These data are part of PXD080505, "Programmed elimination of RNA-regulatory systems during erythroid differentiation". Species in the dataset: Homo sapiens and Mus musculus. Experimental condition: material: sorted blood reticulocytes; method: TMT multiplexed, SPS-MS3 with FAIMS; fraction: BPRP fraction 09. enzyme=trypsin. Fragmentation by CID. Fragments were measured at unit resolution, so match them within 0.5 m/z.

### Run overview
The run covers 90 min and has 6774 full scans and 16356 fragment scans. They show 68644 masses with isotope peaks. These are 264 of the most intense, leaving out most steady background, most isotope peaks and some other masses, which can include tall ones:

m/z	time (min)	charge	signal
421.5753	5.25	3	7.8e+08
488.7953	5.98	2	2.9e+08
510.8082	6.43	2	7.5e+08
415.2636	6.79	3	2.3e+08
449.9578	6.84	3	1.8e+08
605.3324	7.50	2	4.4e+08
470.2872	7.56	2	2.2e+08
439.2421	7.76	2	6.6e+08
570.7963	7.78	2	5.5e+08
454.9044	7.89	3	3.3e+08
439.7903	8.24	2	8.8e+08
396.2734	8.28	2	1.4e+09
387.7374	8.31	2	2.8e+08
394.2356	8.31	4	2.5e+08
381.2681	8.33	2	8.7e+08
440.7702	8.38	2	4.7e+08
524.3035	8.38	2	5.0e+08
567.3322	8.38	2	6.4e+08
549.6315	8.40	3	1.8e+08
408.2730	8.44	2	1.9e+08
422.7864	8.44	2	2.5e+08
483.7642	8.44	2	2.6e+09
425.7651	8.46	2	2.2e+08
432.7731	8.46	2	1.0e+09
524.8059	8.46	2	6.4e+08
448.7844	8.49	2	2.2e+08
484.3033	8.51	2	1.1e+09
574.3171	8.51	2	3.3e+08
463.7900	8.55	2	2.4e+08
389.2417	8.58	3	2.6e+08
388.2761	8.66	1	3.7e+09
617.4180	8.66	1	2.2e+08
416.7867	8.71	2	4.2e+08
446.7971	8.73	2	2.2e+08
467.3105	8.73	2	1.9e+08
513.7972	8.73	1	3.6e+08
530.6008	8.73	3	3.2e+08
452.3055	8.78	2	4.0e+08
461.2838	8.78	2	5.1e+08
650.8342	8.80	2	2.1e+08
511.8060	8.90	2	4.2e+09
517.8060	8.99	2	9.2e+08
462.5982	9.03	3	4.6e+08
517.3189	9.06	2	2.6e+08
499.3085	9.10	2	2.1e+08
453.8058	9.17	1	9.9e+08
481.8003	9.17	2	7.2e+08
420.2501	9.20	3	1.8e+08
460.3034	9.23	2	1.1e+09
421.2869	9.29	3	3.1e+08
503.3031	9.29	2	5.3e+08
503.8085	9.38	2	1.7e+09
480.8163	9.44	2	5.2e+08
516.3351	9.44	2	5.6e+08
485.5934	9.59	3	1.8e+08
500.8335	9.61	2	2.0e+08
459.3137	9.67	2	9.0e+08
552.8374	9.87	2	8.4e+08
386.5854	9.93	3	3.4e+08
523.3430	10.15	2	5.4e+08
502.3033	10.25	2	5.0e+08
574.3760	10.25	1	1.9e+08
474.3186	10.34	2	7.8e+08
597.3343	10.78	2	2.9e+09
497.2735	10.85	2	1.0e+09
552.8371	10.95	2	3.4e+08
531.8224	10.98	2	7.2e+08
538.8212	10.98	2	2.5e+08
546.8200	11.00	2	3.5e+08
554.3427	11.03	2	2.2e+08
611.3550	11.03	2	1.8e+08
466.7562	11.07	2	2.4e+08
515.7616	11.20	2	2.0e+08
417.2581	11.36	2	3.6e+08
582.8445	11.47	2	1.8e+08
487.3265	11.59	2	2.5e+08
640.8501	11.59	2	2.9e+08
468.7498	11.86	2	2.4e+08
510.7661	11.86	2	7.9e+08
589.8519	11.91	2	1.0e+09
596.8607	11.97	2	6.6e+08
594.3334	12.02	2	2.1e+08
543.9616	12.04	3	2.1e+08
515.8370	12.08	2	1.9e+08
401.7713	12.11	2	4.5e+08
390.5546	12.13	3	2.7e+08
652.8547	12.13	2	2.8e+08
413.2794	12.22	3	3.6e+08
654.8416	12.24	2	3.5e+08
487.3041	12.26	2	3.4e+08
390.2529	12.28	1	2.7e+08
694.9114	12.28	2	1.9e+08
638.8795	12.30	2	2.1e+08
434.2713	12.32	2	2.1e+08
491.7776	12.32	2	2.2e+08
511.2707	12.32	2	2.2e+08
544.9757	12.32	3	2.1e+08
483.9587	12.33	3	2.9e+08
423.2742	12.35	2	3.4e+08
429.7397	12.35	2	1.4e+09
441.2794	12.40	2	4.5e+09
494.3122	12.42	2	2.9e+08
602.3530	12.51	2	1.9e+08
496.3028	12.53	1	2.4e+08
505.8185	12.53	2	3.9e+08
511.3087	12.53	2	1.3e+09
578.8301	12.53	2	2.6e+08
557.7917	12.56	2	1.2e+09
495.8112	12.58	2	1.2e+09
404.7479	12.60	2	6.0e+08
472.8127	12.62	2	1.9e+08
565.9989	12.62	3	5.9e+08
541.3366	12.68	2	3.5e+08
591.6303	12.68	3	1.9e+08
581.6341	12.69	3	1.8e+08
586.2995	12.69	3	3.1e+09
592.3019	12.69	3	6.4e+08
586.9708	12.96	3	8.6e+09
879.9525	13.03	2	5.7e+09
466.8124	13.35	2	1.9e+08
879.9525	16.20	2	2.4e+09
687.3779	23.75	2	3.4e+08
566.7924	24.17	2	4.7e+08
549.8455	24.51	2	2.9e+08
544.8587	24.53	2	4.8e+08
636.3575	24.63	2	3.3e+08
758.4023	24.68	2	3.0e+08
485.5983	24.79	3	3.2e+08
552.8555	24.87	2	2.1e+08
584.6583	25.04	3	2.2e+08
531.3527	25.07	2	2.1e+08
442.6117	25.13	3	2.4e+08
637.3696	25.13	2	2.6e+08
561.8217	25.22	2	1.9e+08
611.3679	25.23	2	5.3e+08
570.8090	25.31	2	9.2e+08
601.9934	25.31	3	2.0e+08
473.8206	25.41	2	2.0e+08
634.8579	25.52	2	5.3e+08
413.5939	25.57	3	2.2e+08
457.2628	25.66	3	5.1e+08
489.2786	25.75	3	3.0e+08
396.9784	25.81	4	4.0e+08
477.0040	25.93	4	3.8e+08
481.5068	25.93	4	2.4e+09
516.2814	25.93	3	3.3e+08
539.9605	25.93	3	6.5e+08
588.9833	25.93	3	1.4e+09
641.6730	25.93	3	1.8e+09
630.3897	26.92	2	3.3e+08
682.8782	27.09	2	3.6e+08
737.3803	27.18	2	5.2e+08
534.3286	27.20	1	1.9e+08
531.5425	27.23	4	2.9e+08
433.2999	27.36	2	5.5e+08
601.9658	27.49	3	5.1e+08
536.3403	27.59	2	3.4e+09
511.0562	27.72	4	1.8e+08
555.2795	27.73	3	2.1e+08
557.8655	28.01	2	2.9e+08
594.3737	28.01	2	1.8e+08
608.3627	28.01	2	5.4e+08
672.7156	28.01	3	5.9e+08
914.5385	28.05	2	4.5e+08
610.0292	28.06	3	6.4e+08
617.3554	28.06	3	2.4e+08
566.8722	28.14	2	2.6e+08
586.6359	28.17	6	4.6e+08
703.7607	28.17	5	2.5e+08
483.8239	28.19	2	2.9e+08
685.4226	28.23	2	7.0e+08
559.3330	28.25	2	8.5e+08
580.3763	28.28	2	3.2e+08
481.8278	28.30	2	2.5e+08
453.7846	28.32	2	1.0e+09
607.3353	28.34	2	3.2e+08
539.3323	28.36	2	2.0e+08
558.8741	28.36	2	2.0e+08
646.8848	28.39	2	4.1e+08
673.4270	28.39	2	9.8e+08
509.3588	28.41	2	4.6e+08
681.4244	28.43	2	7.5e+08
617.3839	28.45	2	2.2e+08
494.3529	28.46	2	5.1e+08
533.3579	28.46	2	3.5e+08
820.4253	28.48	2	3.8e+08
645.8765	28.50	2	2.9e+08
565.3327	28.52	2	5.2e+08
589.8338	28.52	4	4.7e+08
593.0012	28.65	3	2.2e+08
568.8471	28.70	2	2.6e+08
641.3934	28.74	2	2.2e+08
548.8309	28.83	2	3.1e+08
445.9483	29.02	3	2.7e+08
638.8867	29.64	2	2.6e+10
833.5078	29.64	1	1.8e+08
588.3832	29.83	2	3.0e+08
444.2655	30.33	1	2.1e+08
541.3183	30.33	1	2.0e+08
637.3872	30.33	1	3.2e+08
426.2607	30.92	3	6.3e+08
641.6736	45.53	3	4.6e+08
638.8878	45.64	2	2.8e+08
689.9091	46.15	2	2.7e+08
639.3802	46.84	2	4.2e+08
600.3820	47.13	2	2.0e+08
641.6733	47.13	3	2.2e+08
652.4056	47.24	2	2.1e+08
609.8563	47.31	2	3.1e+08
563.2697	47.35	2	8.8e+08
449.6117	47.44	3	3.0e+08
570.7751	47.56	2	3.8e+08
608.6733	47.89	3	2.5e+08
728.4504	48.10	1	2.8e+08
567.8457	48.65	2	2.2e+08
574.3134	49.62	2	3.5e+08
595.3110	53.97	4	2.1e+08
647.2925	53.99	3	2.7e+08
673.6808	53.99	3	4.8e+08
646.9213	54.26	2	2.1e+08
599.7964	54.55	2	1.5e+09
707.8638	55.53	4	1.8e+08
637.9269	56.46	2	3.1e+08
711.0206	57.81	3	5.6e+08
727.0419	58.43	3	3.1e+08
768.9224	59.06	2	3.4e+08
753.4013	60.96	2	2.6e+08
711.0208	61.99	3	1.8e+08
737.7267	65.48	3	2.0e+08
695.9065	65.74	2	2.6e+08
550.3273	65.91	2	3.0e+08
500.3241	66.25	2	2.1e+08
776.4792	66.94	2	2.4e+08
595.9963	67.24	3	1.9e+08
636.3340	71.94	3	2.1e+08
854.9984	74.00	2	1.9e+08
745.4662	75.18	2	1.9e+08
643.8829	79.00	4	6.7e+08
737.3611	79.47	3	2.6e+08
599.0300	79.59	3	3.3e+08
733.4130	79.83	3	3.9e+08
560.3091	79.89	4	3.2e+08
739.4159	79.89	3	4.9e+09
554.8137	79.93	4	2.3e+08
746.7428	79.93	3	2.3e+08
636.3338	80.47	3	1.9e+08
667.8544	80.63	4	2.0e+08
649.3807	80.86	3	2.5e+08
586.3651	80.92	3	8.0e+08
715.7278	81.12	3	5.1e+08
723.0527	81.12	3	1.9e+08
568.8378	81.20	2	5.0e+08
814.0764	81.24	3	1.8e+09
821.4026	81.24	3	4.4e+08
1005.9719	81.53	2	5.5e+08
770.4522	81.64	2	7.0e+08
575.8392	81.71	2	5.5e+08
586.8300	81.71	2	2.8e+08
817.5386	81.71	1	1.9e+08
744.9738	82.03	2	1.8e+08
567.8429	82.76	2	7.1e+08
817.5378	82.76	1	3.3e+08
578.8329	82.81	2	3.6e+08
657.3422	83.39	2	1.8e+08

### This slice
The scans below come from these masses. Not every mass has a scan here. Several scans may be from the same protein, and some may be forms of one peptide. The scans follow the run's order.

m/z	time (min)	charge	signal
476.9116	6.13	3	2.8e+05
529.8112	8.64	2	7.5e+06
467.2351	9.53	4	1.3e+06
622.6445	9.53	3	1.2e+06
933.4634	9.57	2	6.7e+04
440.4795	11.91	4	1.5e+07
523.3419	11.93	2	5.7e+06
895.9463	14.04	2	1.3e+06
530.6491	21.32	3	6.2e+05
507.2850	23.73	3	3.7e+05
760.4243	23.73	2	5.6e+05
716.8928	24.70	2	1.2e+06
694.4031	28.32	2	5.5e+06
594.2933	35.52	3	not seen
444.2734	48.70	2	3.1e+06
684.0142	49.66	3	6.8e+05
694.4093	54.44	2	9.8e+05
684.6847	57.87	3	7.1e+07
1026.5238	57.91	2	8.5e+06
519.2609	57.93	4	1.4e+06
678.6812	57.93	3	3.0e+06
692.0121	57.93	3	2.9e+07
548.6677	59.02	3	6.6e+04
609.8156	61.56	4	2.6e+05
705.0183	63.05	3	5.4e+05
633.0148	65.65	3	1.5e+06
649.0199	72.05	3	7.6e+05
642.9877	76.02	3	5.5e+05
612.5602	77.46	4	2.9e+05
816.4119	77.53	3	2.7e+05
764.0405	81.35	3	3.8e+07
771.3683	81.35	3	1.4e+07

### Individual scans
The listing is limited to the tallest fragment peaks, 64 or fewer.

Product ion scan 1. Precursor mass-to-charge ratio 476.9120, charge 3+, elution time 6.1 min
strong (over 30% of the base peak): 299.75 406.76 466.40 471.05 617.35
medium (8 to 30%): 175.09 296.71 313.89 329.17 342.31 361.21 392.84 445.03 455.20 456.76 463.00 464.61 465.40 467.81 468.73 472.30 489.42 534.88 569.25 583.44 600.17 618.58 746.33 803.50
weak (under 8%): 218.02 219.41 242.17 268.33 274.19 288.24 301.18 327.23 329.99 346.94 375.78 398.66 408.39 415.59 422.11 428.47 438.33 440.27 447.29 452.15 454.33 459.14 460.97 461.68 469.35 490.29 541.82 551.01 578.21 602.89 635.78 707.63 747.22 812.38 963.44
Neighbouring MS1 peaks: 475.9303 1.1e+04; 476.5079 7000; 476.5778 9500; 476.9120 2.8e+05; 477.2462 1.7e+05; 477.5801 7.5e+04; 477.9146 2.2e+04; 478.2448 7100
Top candidate: [+229.1629]-VHC[+57.0215]GEQQSVR
Estimated probability: 99%
Fragment matches: 175.09 [y1]; 274.19 [y2]; 361.21 [y3]; 489.42 [y4]; 617.35 [y5]; 746.33 [y6]; 803.50 [y7]; 963.44 [y8]; 551.01 [y9^2]; 329.17 [b1]; 466.40 [b2]; 313.89 [b3^2]; 342.31 [b4^2]; 812.38 [b5]; 406.76 [b5^2]; 534.88 [b7^2]; 472.30 [y4-NH3]; 569.25 [b8-H2O^2]; 438.33 [a2]; 490.29 [y4 iso1]; 747.22 [y6 iso1]

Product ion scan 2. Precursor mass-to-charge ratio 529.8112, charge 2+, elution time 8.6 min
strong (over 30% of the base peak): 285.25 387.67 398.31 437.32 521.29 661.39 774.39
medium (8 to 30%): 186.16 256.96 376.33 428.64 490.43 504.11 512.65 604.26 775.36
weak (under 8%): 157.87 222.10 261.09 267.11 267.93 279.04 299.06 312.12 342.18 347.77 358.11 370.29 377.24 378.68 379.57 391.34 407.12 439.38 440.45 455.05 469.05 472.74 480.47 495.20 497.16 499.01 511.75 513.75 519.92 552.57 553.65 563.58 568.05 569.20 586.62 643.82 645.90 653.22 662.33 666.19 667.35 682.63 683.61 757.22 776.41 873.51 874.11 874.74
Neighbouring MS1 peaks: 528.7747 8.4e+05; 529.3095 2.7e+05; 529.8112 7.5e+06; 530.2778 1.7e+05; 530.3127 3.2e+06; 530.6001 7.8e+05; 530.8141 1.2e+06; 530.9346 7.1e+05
Top candidate: NAVIGNNK[+229.1629]
Estimated probability: 99%
Fragment matches: 376.33 [y1]; 490.43 [y2]; 604.26 [y3]; 661.39 [y4]; 774.39 [y5]; 387.67 [y5^2]; 873.51 [y6]; 186.16 [b2]; 285.25 [b3]; 398.31 [b4]; 267.11 [b3-H2O]; 256.96 [a3]; 370.29 [a4]; 437.32 [y6^2 or b5-H2O]; 377.24 [y1 iso1]; 662.33 [y4 iso1]; 775.36 [y5 iso1]

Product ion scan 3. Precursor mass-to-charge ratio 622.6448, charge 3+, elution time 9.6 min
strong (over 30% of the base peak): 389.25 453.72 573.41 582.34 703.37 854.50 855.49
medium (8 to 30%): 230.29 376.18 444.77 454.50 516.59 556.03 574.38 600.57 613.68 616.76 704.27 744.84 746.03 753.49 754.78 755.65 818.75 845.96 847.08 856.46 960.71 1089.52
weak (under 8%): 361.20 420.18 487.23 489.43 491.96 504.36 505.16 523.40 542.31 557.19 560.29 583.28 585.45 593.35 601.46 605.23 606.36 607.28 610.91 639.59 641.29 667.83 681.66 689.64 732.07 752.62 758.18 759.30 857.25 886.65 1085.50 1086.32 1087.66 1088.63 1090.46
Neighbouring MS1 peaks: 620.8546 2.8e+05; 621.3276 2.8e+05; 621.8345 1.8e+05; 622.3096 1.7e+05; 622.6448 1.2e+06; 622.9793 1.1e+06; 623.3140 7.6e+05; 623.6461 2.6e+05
Top candidate: [+229.1629]-MQVDQEEGGHQK[+229.1629], carrying a sodium ion in place of a proton (+21.982 Da) at an undetermined site
Estimated probability: 90%
Fragment matches: 504.36 [y2]; 453.72 [y6^2]; 582.34 [y8^2]; 689.64 [y10^2]; 753.49 [y11^2]; 489.43 [b2]; 703.37 [b4]; 960.71 [b6]; 613.68 [b9^2]; 573.41 [y8-H2O^2]; 616.76 [precursor-H2O^3]; 704.27 [b4 iso1]

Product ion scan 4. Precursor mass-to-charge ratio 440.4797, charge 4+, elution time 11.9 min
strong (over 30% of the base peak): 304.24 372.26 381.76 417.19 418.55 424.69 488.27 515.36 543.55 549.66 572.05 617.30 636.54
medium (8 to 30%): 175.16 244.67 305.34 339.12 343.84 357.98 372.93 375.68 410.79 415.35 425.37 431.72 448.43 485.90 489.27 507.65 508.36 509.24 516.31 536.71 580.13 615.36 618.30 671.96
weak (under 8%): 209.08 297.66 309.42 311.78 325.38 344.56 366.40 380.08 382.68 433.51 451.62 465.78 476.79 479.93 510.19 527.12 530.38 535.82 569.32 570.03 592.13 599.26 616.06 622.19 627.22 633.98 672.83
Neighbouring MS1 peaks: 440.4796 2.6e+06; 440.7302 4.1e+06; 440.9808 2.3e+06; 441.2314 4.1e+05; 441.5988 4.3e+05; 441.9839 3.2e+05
Top candidate: no reliable match

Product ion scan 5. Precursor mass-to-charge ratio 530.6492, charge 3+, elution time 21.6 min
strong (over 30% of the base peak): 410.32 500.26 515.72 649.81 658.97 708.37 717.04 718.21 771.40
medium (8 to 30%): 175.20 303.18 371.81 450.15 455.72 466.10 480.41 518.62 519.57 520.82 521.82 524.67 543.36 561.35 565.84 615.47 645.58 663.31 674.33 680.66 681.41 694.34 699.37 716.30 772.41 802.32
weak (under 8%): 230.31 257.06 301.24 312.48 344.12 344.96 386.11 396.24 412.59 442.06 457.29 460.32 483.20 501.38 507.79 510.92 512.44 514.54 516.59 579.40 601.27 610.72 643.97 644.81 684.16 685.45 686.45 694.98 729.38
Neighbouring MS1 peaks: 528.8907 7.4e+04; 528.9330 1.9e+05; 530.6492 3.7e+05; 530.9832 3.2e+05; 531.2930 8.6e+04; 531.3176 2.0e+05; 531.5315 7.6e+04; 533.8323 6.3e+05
Top candidate: [+229.1629]-AAQYRPLTVSVR
Estimated probability: 99%
Fragment matches: 175.20 [y1]; 460.32 [y4]; 561.35 [y5]; 674.33 [y6]; 771.40 [y7]; 386.11 [y7^2]; 645.58 [y11^2]; 301.24 [b1]; 500.26 [b3]; 663.31 [b4]; 410.32 [b5^2]; 515.72 [b7^2]; 565.84 [b8^2]; 615.47 [b9^2]; 658.97 [b10^2]; 708.37 [b11^2]; 543.36 [y5-H2O]; 483.20 [b3-NH3]; 802.32 [b5-NH3]; 649.81 [b10-H2O^2]; 699.37 [b11-H2O^2]; 524.67 [precursor-H2O^3]; 501.38 [b3 iso1]; 772.41 [y7 iso1]

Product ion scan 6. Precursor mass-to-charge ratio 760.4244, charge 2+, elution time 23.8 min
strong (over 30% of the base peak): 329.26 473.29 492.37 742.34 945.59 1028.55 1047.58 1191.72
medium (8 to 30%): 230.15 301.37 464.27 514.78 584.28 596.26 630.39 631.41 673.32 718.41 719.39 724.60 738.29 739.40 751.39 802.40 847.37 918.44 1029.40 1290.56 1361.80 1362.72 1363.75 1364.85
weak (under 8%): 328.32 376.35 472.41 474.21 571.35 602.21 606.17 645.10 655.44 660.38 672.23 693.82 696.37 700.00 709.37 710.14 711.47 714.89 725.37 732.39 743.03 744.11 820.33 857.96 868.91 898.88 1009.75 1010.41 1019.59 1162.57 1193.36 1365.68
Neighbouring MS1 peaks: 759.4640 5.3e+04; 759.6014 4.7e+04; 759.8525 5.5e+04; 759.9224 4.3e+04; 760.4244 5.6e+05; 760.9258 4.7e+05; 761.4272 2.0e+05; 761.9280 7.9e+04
Top candidate: [+229.1629]-VYPEEAEPK[+229.1629]
Estimated probability: 99%
Fragment matches: 376.35 [y1]; 473.29 [y2]; 602.21 [y3]; 673.32 [y4]; 802.40 [y5]; 1028.55 [y7]; 514.78 [y7^2]; 1191.72 [y8]; 596.26 [y8^2]; 329.26 [b1]; 492.37 [b2]; 718.41 [b4]; 847.37 [b5]; 918.44 [b6]; 1047.58 [b7]; 584.28 [y3-H2O]; 655.44 [y4-H2O]; 1010.41 [y7-H2O]; 571.35 [b3-H2O]; 301.37 [a1]; 464.27 [a2]; 1019.59 [a7]; 751.39 [precursor-H2O^2]; 1029.40 [y7 iso1]

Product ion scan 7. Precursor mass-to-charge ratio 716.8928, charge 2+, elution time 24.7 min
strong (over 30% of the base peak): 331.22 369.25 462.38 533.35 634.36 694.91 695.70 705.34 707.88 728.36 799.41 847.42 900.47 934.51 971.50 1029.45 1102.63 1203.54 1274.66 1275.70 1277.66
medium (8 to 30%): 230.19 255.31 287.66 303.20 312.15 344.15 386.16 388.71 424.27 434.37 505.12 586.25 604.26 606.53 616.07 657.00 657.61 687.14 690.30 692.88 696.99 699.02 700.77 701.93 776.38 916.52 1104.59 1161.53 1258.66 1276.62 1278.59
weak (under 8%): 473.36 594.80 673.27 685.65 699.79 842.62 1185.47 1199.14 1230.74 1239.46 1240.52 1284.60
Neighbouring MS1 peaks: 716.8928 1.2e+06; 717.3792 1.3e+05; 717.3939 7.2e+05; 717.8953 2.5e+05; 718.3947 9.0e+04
Top candidate: [+229.1629]-TMATAAASIGGPR
Estimated probability: 99%
Fragment matches: 386.16 [y4]; 586.25 [y6]; 728.36 [y8]; 799.41 [y9]; 900.47 [y10]; 971.50 [y11]; 1102.63 [y12]; 331.22 [b1]; 462.38 [b2]; 533.35 [b3]; 634.36 [b4]; 705.34 [b5]; 776.38 [b6]; 847.42 [b7]; 934.51 [b8]; 1104.59 [b10]; 1161.53 [b11]; 1258.66 [b12]; 312.15 [y3-NH3]; 916.52 [b8-H2O]; 1240.52 [b12-H2O]; 303.20 [a1]; 434.37 [a2]; 1230.74 [a12]; 707.88 [precursor-H2O^2]

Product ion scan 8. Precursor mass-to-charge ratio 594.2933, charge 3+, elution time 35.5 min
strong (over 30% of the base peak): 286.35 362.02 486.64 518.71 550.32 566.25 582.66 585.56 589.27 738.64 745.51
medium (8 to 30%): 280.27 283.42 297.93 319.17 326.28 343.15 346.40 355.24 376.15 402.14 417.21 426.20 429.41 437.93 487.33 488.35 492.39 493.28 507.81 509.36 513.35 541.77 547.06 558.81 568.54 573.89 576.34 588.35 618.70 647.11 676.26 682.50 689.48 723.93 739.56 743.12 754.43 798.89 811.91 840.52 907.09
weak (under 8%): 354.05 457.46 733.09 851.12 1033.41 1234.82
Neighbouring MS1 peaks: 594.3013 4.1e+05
Top candidate: none found

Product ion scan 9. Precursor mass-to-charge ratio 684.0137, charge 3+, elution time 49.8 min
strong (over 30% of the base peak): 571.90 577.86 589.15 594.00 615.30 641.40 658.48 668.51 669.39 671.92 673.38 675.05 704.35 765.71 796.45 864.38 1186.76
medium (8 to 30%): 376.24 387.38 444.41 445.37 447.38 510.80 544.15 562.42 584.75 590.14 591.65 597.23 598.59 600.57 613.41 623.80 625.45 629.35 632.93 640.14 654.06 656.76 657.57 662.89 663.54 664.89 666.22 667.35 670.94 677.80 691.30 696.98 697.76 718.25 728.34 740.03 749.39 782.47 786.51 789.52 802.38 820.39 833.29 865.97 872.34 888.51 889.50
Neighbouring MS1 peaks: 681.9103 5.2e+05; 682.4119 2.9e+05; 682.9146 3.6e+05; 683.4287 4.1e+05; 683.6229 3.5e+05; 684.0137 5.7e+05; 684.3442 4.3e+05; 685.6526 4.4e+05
Top candidate: [+229.1629]-DVM[+15.9949]IC[+57.0215]PDTSLE[-18.0106]DAK[+229.1629]
Estimated probability: 45%
Alternative assignments: [+229.1629]-DVM[+15.9949]IC[+57.0215]PDTSLED[-18.0106]AK[+229.1629], probability 25%; [+229.1629]-DVM[+15.9949]IC[+57.0215]PDTS[-18.0106]LEDAK[+229.1629], probability 10%
Fragment matches (best match): 376.24 [y1]; 447.38 [y2]; 562.42 [y3]; 673.38 [y4]; 786.51 [y5]; 1186.76 [y9]; 594.00 [y9^2]; 444.41 [b2]; 704.35 [b4]; 864.38 [b5]; 589.15 [b8^2]; 632.93 [b9^2]; 802.38 [b12^2]

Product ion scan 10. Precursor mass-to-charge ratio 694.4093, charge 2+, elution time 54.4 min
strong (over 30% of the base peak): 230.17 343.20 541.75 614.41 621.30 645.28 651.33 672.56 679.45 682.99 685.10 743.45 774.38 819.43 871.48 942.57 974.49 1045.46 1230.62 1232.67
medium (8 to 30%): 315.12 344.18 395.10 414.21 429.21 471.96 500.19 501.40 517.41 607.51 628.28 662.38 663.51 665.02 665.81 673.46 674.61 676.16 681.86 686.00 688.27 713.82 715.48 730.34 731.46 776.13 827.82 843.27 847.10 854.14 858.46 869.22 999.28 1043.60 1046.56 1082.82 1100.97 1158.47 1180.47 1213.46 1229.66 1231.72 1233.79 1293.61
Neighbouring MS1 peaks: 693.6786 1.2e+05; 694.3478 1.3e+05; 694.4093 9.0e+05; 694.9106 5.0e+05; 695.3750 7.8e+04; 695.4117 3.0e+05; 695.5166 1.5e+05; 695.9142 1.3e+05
Top candidate: [+229.1629]-LASIEQATGIR
Estimated probability: 99%
Fragment matches: 517.41 [y5]; 645.28 [y6]; 774.38 [y7]; 974.49 [y9]; 1045.46 [y10]; 343.20 [b1]; 414.21 [b2]; 501.40 [b3]; 614.41 [b4]; 743.45 [b5]; 871.48 [b6]; 942.57 [b7]; 1043.60 [b8]; 429.21 [y4-NH3]; 628.28 [y6-NH3]; 715.48 [a5]; 685.10 [precursor-H2O^2]; 1046.56 [y10 iso1]

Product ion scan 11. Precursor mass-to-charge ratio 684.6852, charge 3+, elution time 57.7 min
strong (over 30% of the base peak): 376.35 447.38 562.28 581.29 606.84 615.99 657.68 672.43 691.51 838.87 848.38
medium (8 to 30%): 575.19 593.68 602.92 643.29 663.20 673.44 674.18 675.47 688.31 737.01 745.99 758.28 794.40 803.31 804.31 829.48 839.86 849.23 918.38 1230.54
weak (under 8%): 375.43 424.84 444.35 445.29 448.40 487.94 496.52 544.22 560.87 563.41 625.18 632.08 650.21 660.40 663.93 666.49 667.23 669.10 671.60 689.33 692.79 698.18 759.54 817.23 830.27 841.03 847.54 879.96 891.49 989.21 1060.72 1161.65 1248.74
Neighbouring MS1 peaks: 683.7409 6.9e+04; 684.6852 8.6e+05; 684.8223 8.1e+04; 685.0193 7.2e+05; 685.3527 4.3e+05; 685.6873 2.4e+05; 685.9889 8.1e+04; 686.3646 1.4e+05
Top candidate: [+229.1629]-DVMIC[+57.0215]PDTSLEDAK[+229.1629]
Estimated probability: 99%
Fragment matches: 376.35 [y1]; 447.38 [y2]; 562.28 [y3]; 691.51 [y4]; 891.49 [y6]; 602.92 [y9^2]; 444.35 [b2]; 575.19 [b3]; 688.31 [b4]; 848.38 [b5]; 1161.65 [b8]; 581.29 [b8^2]; 745.99 [b11^2]; 803.31 [b12^2]; 838.87 [b13^2]; 544.22 [y3-H2O]; 593.68 [y9-H2O^2]; 1230.54 [b9-H2O]; 615.99 [b9-H2O^2]; 672.43 [b10-H2O^2]; 737.01 [b11-H2O^2]; 794.40 [b12-H2O^2]; 448.40 [y2 iso1]; 563.41 [y3 iso1]; 689.33 [b4 iso1]; 849.23 [b5 iso1]

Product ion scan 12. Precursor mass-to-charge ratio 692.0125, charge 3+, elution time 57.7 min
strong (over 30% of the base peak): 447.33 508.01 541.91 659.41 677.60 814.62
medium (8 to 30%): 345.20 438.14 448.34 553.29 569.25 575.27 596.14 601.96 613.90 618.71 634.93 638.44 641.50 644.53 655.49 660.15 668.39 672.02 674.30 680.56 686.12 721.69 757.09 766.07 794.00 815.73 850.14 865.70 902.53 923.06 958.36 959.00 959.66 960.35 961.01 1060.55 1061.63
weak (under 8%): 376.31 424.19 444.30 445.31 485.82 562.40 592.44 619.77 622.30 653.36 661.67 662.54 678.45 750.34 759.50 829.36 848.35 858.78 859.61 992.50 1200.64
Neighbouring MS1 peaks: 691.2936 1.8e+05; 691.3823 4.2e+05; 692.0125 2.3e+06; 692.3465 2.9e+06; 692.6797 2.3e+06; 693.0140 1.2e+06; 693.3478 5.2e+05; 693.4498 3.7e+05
Compared with scan 11, this peptide measures about 21.98 Da heavier. Shared peaks include that scan's b2, b3, b5, y1, y2 and y3. Shifted by that mass, divided by the ion's charge: scan 11's b11^2 to 757.09, b12^2 to 814.62, b13^2 to 850.14, y9^2 to 613.90.
Top candidate: [+229.1629]-DVMIC[+57.0215]PDTSLEDAK[+229.1629] plus a sodium ion in place of a proton (+21.982 Da), site not determined
Estimated probability: 90%
Fragment matches: 376.31 [y1]; 447.33 [y2]; 562.40 [y3]; 508.01 [y7^2]; 613.90 [y9^2]; 750.34 [y11^2]; 865.70 [y13^2]; 345.20 [b1]; 444.30 [b2]; 575.27 [b3]; 848.35 [b5]; 1060.55 [b7]; 757.09 [b11^2]; 814.62 [b12^2]; 850.14 [b13^2]; 686.12 [precursor-H2O^3]; 448.34 [y2 iso1]; 1061.63 [b7 iso1]

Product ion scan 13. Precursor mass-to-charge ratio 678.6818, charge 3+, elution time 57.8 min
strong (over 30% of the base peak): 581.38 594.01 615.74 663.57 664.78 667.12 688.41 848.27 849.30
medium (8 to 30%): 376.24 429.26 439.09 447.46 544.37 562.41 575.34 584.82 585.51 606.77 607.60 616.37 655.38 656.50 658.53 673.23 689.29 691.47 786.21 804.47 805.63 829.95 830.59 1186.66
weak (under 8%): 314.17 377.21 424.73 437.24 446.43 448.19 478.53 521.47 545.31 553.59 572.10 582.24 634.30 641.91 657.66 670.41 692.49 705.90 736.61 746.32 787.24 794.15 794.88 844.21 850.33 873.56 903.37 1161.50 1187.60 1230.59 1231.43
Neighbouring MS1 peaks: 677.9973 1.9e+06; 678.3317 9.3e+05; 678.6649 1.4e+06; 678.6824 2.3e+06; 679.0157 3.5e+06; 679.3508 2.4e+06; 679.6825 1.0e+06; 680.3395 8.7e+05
Relative to scan 11, the neutral mass is about 18.01 Da lighter. Shared peaks include scan 11's b4, b5, b8, b8^2, y1, y2, y3 and y4. Moved by the same mass, divided by the ion's charge: that scan's b13^2 to 829.95, y6 to 873.56, y9^2 to 594.01.
Top candidate: [+229.1629]-DVMIC[+57.0215]PDTS[-18.0106]LEDAK[+229.1629]
Estimated probability: 75%
Alternative assignments: [+229.1629]-DVMIC[+57.0215]PDTSLE[-18.0106]DAK[+229.1629], probability 5%; [+229.1629]-DVMIC[+57.0215]PDT[-18.0106]SLEDAK[+229.1629], probability 5%
Fragment matches (best match): 376.24 [y1]; 447.46 [y2]; 562.41 [y3]; 691.47 [y4]; 804.47 [y5]; 873.56 [y6]; 437.24 [y6^2]; 1186.66 [y9]; 594.01 [y9^2]; 575.34 [b3]; 688.41 [b4]; 848.27 [b5]; 1161.50 [b8]; 581.38 [b8^2]; 1230.59 [b9]; 615.74 [b9^2]; 829.95 [b13^2]; 429.26 [y2-H2O]; 544.37 [y3-H2O]; 584.82 [y9-H2O^2]; 670.41 [b4-H2O]; 606.77 [b9-H2O^2]; 663.57 [b10-H2O^2]; 377.21 [y1 iso1]; 689.29 [b4 iso1]; 692.49 [y4 iso1]; 849.30 [b5 iso1]; 1187.60 [y9 iso1]

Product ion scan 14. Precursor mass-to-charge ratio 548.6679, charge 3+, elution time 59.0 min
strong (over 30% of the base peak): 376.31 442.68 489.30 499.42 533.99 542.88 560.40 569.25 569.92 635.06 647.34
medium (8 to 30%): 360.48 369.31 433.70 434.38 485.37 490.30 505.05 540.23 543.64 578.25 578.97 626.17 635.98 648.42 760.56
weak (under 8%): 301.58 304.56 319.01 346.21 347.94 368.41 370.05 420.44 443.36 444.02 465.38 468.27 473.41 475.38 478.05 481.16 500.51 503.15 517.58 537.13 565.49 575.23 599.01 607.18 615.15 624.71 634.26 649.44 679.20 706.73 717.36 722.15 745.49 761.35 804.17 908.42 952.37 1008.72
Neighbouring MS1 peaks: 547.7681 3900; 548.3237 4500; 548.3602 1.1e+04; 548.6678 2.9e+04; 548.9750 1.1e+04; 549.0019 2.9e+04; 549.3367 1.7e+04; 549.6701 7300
Top candidate: [+229.1629]-APTHTFLSALK[+229.1629]
Estimated probability: 99%
Fragment matches: 376.31 [y1]; 489.30 [y2]; 560.40 [y3]; 647.34 [y4]; 760.56 [y5]; 1008.72 [y7]; 505.05 [y7^2]; 369.31 [b5^2]; 442.68 [b6^2]; 578.25 [b9^2]; 635.06 [b10^2]; 360.48 [b5-H2O^2]; 433.70 [b6-H2O^2]; 533.99 [b8-H2O^2]; 626.17 [b10-H2O^2]; 499.42 [b7^2 or b3]; 648.42 [y4 iso1]

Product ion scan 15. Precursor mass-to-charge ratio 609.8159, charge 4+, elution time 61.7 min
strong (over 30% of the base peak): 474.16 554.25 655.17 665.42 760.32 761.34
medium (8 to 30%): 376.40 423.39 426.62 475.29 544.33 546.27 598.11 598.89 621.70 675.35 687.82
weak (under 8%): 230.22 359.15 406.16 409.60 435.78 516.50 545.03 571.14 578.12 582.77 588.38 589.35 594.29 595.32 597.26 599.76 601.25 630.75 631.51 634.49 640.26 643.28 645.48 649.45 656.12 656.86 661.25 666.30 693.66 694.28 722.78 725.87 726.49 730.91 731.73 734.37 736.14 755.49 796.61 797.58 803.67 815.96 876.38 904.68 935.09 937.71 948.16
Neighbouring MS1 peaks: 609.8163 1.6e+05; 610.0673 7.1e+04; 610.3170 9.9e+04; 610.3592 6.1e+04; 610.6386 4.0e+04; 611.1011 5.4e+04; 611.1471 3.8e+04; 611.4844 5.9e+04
Top candidate: [+229.1629]-EDTNRFDLELYNEAVK[+229.1629] with a sodium ion in place of a proton (+21.982 Da); the site is not settled
Estimated probability: 90%
Fragment matches: 376.40 [y1]; 546.27 [y3]; 544.33 [y7^2]; 665.42 [y9^2]; 621.70 [y13^3]; 655.17 [y14^3]; 474.16 [b2]; 423.39 [b5^2]; 554.25 [b7^2]; 675.35 [b9^2]

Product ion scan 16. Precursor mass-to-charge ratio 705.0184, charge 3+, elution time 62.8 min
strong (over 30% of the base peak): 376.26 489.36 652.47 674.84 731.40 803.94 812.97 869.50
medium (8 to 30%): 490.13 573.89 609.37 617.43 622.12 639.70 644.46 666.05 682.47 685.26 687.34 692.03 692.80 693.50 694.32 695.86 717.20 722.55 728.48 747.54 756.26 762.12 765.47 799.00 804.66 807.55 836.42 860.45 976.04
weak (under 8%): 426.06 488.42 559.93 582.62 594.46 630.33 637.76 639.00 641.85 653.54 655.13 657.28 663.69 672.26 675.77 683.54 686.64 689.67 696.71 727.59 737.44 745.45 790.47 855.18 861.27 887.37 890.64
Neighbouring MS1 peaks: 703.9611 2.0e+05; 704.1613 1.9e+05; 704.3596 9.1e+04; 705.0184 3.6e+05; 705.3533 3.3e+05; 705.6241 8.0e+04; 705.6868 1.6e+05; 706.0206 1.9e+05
Top candidate: TEC[+57.0215]NHYNNIMALYLK[+229.1629]
Estimated probability: 99%
Fragment matches: 376.26 [y1]; 489.36 [y2]; 652.47 [y3]; 765.47 [y4]; 836.42 [y5]; 573.89 [b9^2]; 639.70 [b10^2]; 674.84 [b11^2]; 731.40 [b12^2]; 812.97 [b13^2]; 869.50 [b14^2]; 803.94 [b13-H2O^2]; 860.45 [b14-H2O^2]; 653.54 [y3 iso1]

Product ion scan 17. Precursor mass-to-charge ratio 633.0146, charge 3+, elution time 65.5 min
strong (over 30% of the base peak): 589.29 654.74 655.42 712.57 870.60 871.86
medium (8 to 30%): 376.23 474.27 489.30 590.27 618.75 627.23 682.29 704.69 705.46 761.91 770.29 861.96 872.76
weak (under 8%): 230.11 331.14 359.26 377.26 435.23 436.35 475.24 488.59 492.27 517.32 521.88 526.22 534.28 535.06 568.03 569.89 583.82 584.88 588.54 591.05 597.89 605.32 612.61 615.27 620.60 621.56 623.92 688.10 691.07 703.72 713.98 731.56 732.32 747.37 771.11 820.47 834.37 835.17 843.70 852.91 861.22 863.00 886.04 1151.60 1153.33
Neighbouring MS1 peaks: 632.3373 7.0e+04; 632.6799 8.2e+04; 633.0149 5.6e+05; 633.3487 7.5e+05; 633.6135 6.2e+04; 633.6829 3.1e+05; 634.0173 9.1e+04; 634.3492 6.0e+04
Top candidate: [+229.1629]-QM[+15.9949]EISDAMRTLK[+229.1629]
Estimated probability: 50%
Alternative assignments: [+229.1629]-QMEISDAM[+15.9949]RTLK[+229.1629], probability 45%
Fragment matches (best match): 376.23 [y1]; 489.30 [y2]; 770.29 [y11^2]; 747.37 [b4]; 834.37 [b5]; 1151.60 [b8]; 654.74 [b9^2]; 704.69 [b10^2]; 627.23 [precursor-H2O^3]

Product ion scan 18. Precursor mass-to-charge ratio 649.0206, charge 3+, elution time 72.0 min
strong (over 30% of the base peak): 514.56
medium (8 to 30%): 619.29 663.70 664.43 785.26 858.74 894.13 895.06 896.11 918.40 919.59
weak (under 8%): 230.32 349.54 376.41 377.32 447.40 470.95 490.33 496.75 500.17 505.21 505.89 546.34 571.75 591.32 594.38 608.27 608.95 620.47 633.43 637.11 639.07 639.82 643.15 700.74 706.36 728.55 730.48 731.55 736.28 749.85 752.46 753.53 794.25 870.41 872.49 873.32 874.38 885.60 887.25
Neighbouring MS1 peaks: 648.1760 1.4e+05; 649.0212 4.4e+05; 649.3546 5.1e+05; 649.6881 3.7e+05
Top candidate: none found

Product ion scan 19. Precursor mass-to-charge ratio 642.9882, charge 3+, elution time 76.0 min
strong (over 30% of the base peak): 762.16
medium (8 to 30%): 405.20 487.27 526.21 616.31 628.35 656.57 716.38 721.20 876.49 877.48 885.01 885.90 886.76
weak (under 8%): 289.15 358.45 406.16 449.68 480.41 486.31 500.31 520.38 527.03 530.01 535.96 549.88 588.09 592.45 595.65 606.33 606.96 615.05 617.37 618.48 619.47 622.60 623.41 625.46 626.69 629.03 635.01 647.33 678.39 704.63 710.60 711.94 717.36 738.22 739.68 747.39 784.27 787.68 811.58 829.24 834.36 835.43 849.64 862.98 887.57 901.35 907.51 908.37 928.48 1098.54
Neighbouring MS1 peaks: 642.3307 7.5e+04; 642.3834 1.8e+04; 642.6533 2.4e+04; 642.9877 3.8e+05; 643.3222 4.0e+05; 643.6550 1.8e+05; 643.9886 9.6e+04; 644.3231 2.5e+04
Top candidate: not identified

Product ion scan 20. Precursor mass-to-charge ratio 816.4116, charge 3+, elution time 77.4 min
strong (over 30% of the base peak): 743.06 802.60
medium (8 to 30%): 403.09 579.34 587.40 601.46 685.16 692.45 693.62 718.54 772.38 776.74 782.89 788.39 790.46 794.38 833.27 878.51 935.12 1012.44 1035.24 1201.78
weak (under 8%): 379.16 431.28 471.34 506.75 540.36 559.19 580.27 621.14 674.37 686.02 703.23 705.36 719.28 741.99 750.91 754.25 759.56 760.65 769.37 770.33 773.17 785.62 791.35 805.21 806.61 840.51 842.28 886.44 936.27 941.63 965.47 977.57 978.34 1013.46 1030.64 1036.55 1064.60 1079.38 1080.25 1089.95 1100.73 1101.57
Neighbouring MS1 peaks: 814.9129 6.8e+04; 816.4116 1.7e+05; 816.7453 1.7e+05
Top candidate: [+229.1629]-MHNSLEAPMQNC[+57.0215]IISIFGR
Estimated probability: 99%
Fragment matches: 379.16 [y3]; 579.34 [y5]; 692.45 [y6]; 965.47 [y8]; 540.36 [y9^2]; 718.54 [y12^2]; 941.63 [b6]; 1012.44 [b7]; 685.16 [b10^2]; 741.99 [b11^2]; 878.51 [b13^2]; 935.12 [b14^2]; 674.37 [y6-H2O]; 788.39 [y7-NH3]; 794.38 [b5-H2O]; 1035.24 [b16^2 or y18-H2O^2]; 580.27 [y5 iso1]; 1013.46 [b7 iso1]

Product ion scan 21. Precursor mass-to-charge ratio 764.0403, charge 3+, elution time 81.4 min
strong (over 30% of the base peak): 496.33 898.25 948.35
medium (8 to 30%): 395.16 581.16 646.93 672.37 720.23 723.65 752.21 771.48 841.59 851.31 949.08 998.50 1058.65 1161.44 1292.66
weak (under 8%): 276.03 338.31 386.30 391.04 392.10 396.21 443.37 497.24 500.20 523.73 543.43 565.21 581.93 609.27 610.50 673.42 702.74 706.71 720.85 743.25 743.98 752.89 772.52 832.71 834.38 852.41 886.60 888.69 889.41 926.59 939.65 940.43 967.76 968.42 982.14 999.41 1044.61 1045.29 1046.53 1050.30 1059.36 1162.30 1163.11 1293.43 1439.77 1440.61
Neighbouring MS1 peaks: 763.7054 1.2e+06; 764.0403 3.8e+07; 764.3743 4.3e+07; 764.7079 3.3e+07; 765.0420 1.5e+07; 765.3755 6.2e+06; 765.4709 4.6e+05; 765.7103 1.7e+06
Top candidate: [+229.1629]-LTVEVDC[+57.0215]DMFQNLTGYR
Estimated probability: 99%
Fragment matches: 338.31 [y2]; 395.16 [y3]; 496.33 [y4]; 609.27 [y5]; 723.65 [y6]; 851.31 [y7]; 998.50 [y8]; 565.21 [y9^2]; 702.74 [y11^2]; 543.43 [b3]; 672.37 [b4]; 771.48 [b5]; 886.60 [b6]; 1046.53 [b7]; 1161.44 [b8]; 581.16 [b8^2]; 1292.66 [b9]; 646.93 [b9^2]; 1439.77 [b10]; 720.23 [b10^2]; 841.59 [b12^2]; 898.25 [b13^2]; 948.35 [b14^2]; 1058.65 [b16^2]; 834.38 [y7-NH3]; 396.21 [y3 iso1]; 497.24 [y4 iso1]; 673.42 [b4 iso1]; 772.52 [b5 iso1]; 852.41 [y7 iso1]; 999.41 [y8 iso1]; 1162.30 [b8 iso1]; 1440.61 [b10 iso1]

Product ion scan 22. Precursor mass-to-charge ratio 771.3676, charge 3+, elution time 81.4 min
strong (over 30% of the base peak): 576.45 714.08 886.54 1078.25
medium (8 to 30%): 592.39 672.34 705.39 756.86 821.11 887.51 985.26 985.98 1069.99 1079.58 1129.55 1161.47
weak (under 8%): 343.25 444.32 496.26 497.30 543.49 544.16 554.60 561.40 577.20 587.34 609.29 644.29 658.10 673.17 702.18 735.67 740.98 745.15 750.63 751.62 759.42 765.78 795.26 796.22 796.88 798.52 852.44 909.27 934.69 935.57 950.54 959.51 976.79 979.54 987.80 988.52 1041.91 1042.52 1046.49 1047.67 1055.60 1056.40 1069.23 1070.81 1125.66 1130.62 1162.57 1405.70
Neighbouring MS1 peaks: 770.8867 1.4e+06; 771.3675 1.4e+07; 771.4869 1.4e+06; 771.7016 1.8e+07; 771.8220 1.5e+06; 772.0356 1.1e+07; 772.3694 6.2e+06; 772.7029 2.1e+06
Top candidate: no peptide assigned

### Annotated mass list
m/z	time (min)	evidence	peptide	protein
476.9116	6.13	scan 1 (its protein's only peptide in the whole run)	[+229.1629]-VHC[+57.0215]GEQQSVR	Znfx1 (rests on one peptide)
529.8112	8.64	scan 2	NAVIGNNK[+229.1629]	Armc8
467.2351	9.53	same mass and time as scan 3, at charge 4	[+229.1629]-MQVDQEEGGHQK[+229.1629] plus a sodium ion in place of a proton (+21.982 Da), site not determined	Hspa4l
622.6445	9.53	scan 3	[+229.1629]-MQVDQEEGGHQK[+229.1629] and a sodium ion in place of a proton (+21.982 Da), position not fixed by the fragments	Hspa4l
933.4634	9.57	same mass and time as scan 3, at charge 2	[+229.1629]-MQVDQEEGGHQK[+229.1629] and a sodium ion in place of a proton (+21.982 Da), position not fixed by the fragments	Hspa4l
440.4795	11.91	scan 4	not assigned	-
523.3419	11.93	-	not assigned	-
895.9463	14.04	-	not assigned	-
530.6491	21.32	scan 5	[+229.1629]-AAQYRPLTVSVR	Epb42
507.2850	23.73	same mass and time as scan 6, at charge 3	[+229.1629]-VYPEEAEPK[+229.1629]	Ddb1
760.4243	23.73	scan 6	[+229.1629]-VYPEEAEPK[+229.1629]	Ddb1
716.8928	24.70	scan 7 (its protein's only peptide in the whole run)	[+229.1629]-TMATAAASIGGPR	Tmem9 (rests on one peptide)
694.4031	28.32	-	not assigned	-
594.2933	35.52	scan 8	not assigned	-
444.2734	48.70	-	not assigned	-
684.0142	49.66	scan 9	[+229.1629]-DVM[+15.9949]IC[+57.0215]PDTSLE[-18.0106]DAK[+229.1629] (only a guess)	Park7, if the peptide is right
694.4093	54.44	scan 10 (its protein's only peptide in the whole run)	[+229.1629]-LASIEQATGIR	Mtr (rests on one peptide)
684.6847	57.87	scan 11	[+229.1629]-DVMIC[+57.0215]PDTSLEDAK[+229.1629]	Park7
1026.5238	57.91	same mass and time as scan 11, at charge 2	[+229.1629]-DVMIC[+57.0215]PDTSLEDAK[+229.1629]	Park7
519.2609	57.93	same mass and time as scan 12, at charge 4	[+229.1629]-DVMIC[+57.0215]PDTSLEDAK[+229.1629] + a sodium ion in place of a proton (+21.982 Da) (site open)	Park7
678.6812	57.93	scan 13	[+229.1629]-DVMIC[+57.0215]PDTS[-18.0106]LEDAK[+229.1629] (site uncertain)	Park7
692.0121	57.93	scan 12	[+229.1629]-DVMIC[+57.0215]PDTSLEDAK[+229.1629] plus a sodium ion in place of a proton (+21.982 Da), site not determined	Park7
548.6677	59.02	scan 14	[+229.1629]-APTHTFLSALK[+229.1629]	Epb42
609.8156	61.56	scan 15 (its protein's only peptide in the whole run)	[+229.1629]-EDTNRFDLELYNEAVK[+229.1629], carrying a sodium ion in place of a proton (+21.982 Da) at an undetermined site	Rpa3 (rests on one peptide)
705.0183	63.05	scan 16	TEC[+57.0215]NHYNNIMALYLK[+229.1629]	Ddb1
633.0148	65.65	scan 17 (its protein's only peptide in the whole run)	[+229.1629]-QM[+15.9949]EISDAMRTLK[+229.1629] (site uncertain)	CNTRL (rests on one peptide)
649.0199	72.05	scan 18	not assigned	-
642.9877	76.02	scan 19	not assigned	-
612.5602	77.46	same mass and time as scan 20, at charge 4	[+229.1629]-MHNSLEAPMQNC[+57.0215]IISIFGR	Epb42
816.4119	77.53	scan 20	[+229.1629]-MHNSLEAPMQNC[+57.0215]IISIFGR	Epb42
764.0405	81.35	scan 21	[+229.1629]-LTVEVDC[+57.0215]DMFQNLTGYR	Epb42
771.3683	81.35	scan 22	not assigned	-

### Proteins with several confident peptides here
- Scans 5, 14, 20 and 21: 4 peptides of Protein 4.2 (Epb42, P49222). These scans cover residues 47-57, 598-628 and 664-680 of its 691 residues.
- Scans 6 and 16: 2 peptides of DNA damage-binding protein 1 (Ddb1, Q3U1J4). These scans cover residues 836-844 and 901-915 of its 1140 residues.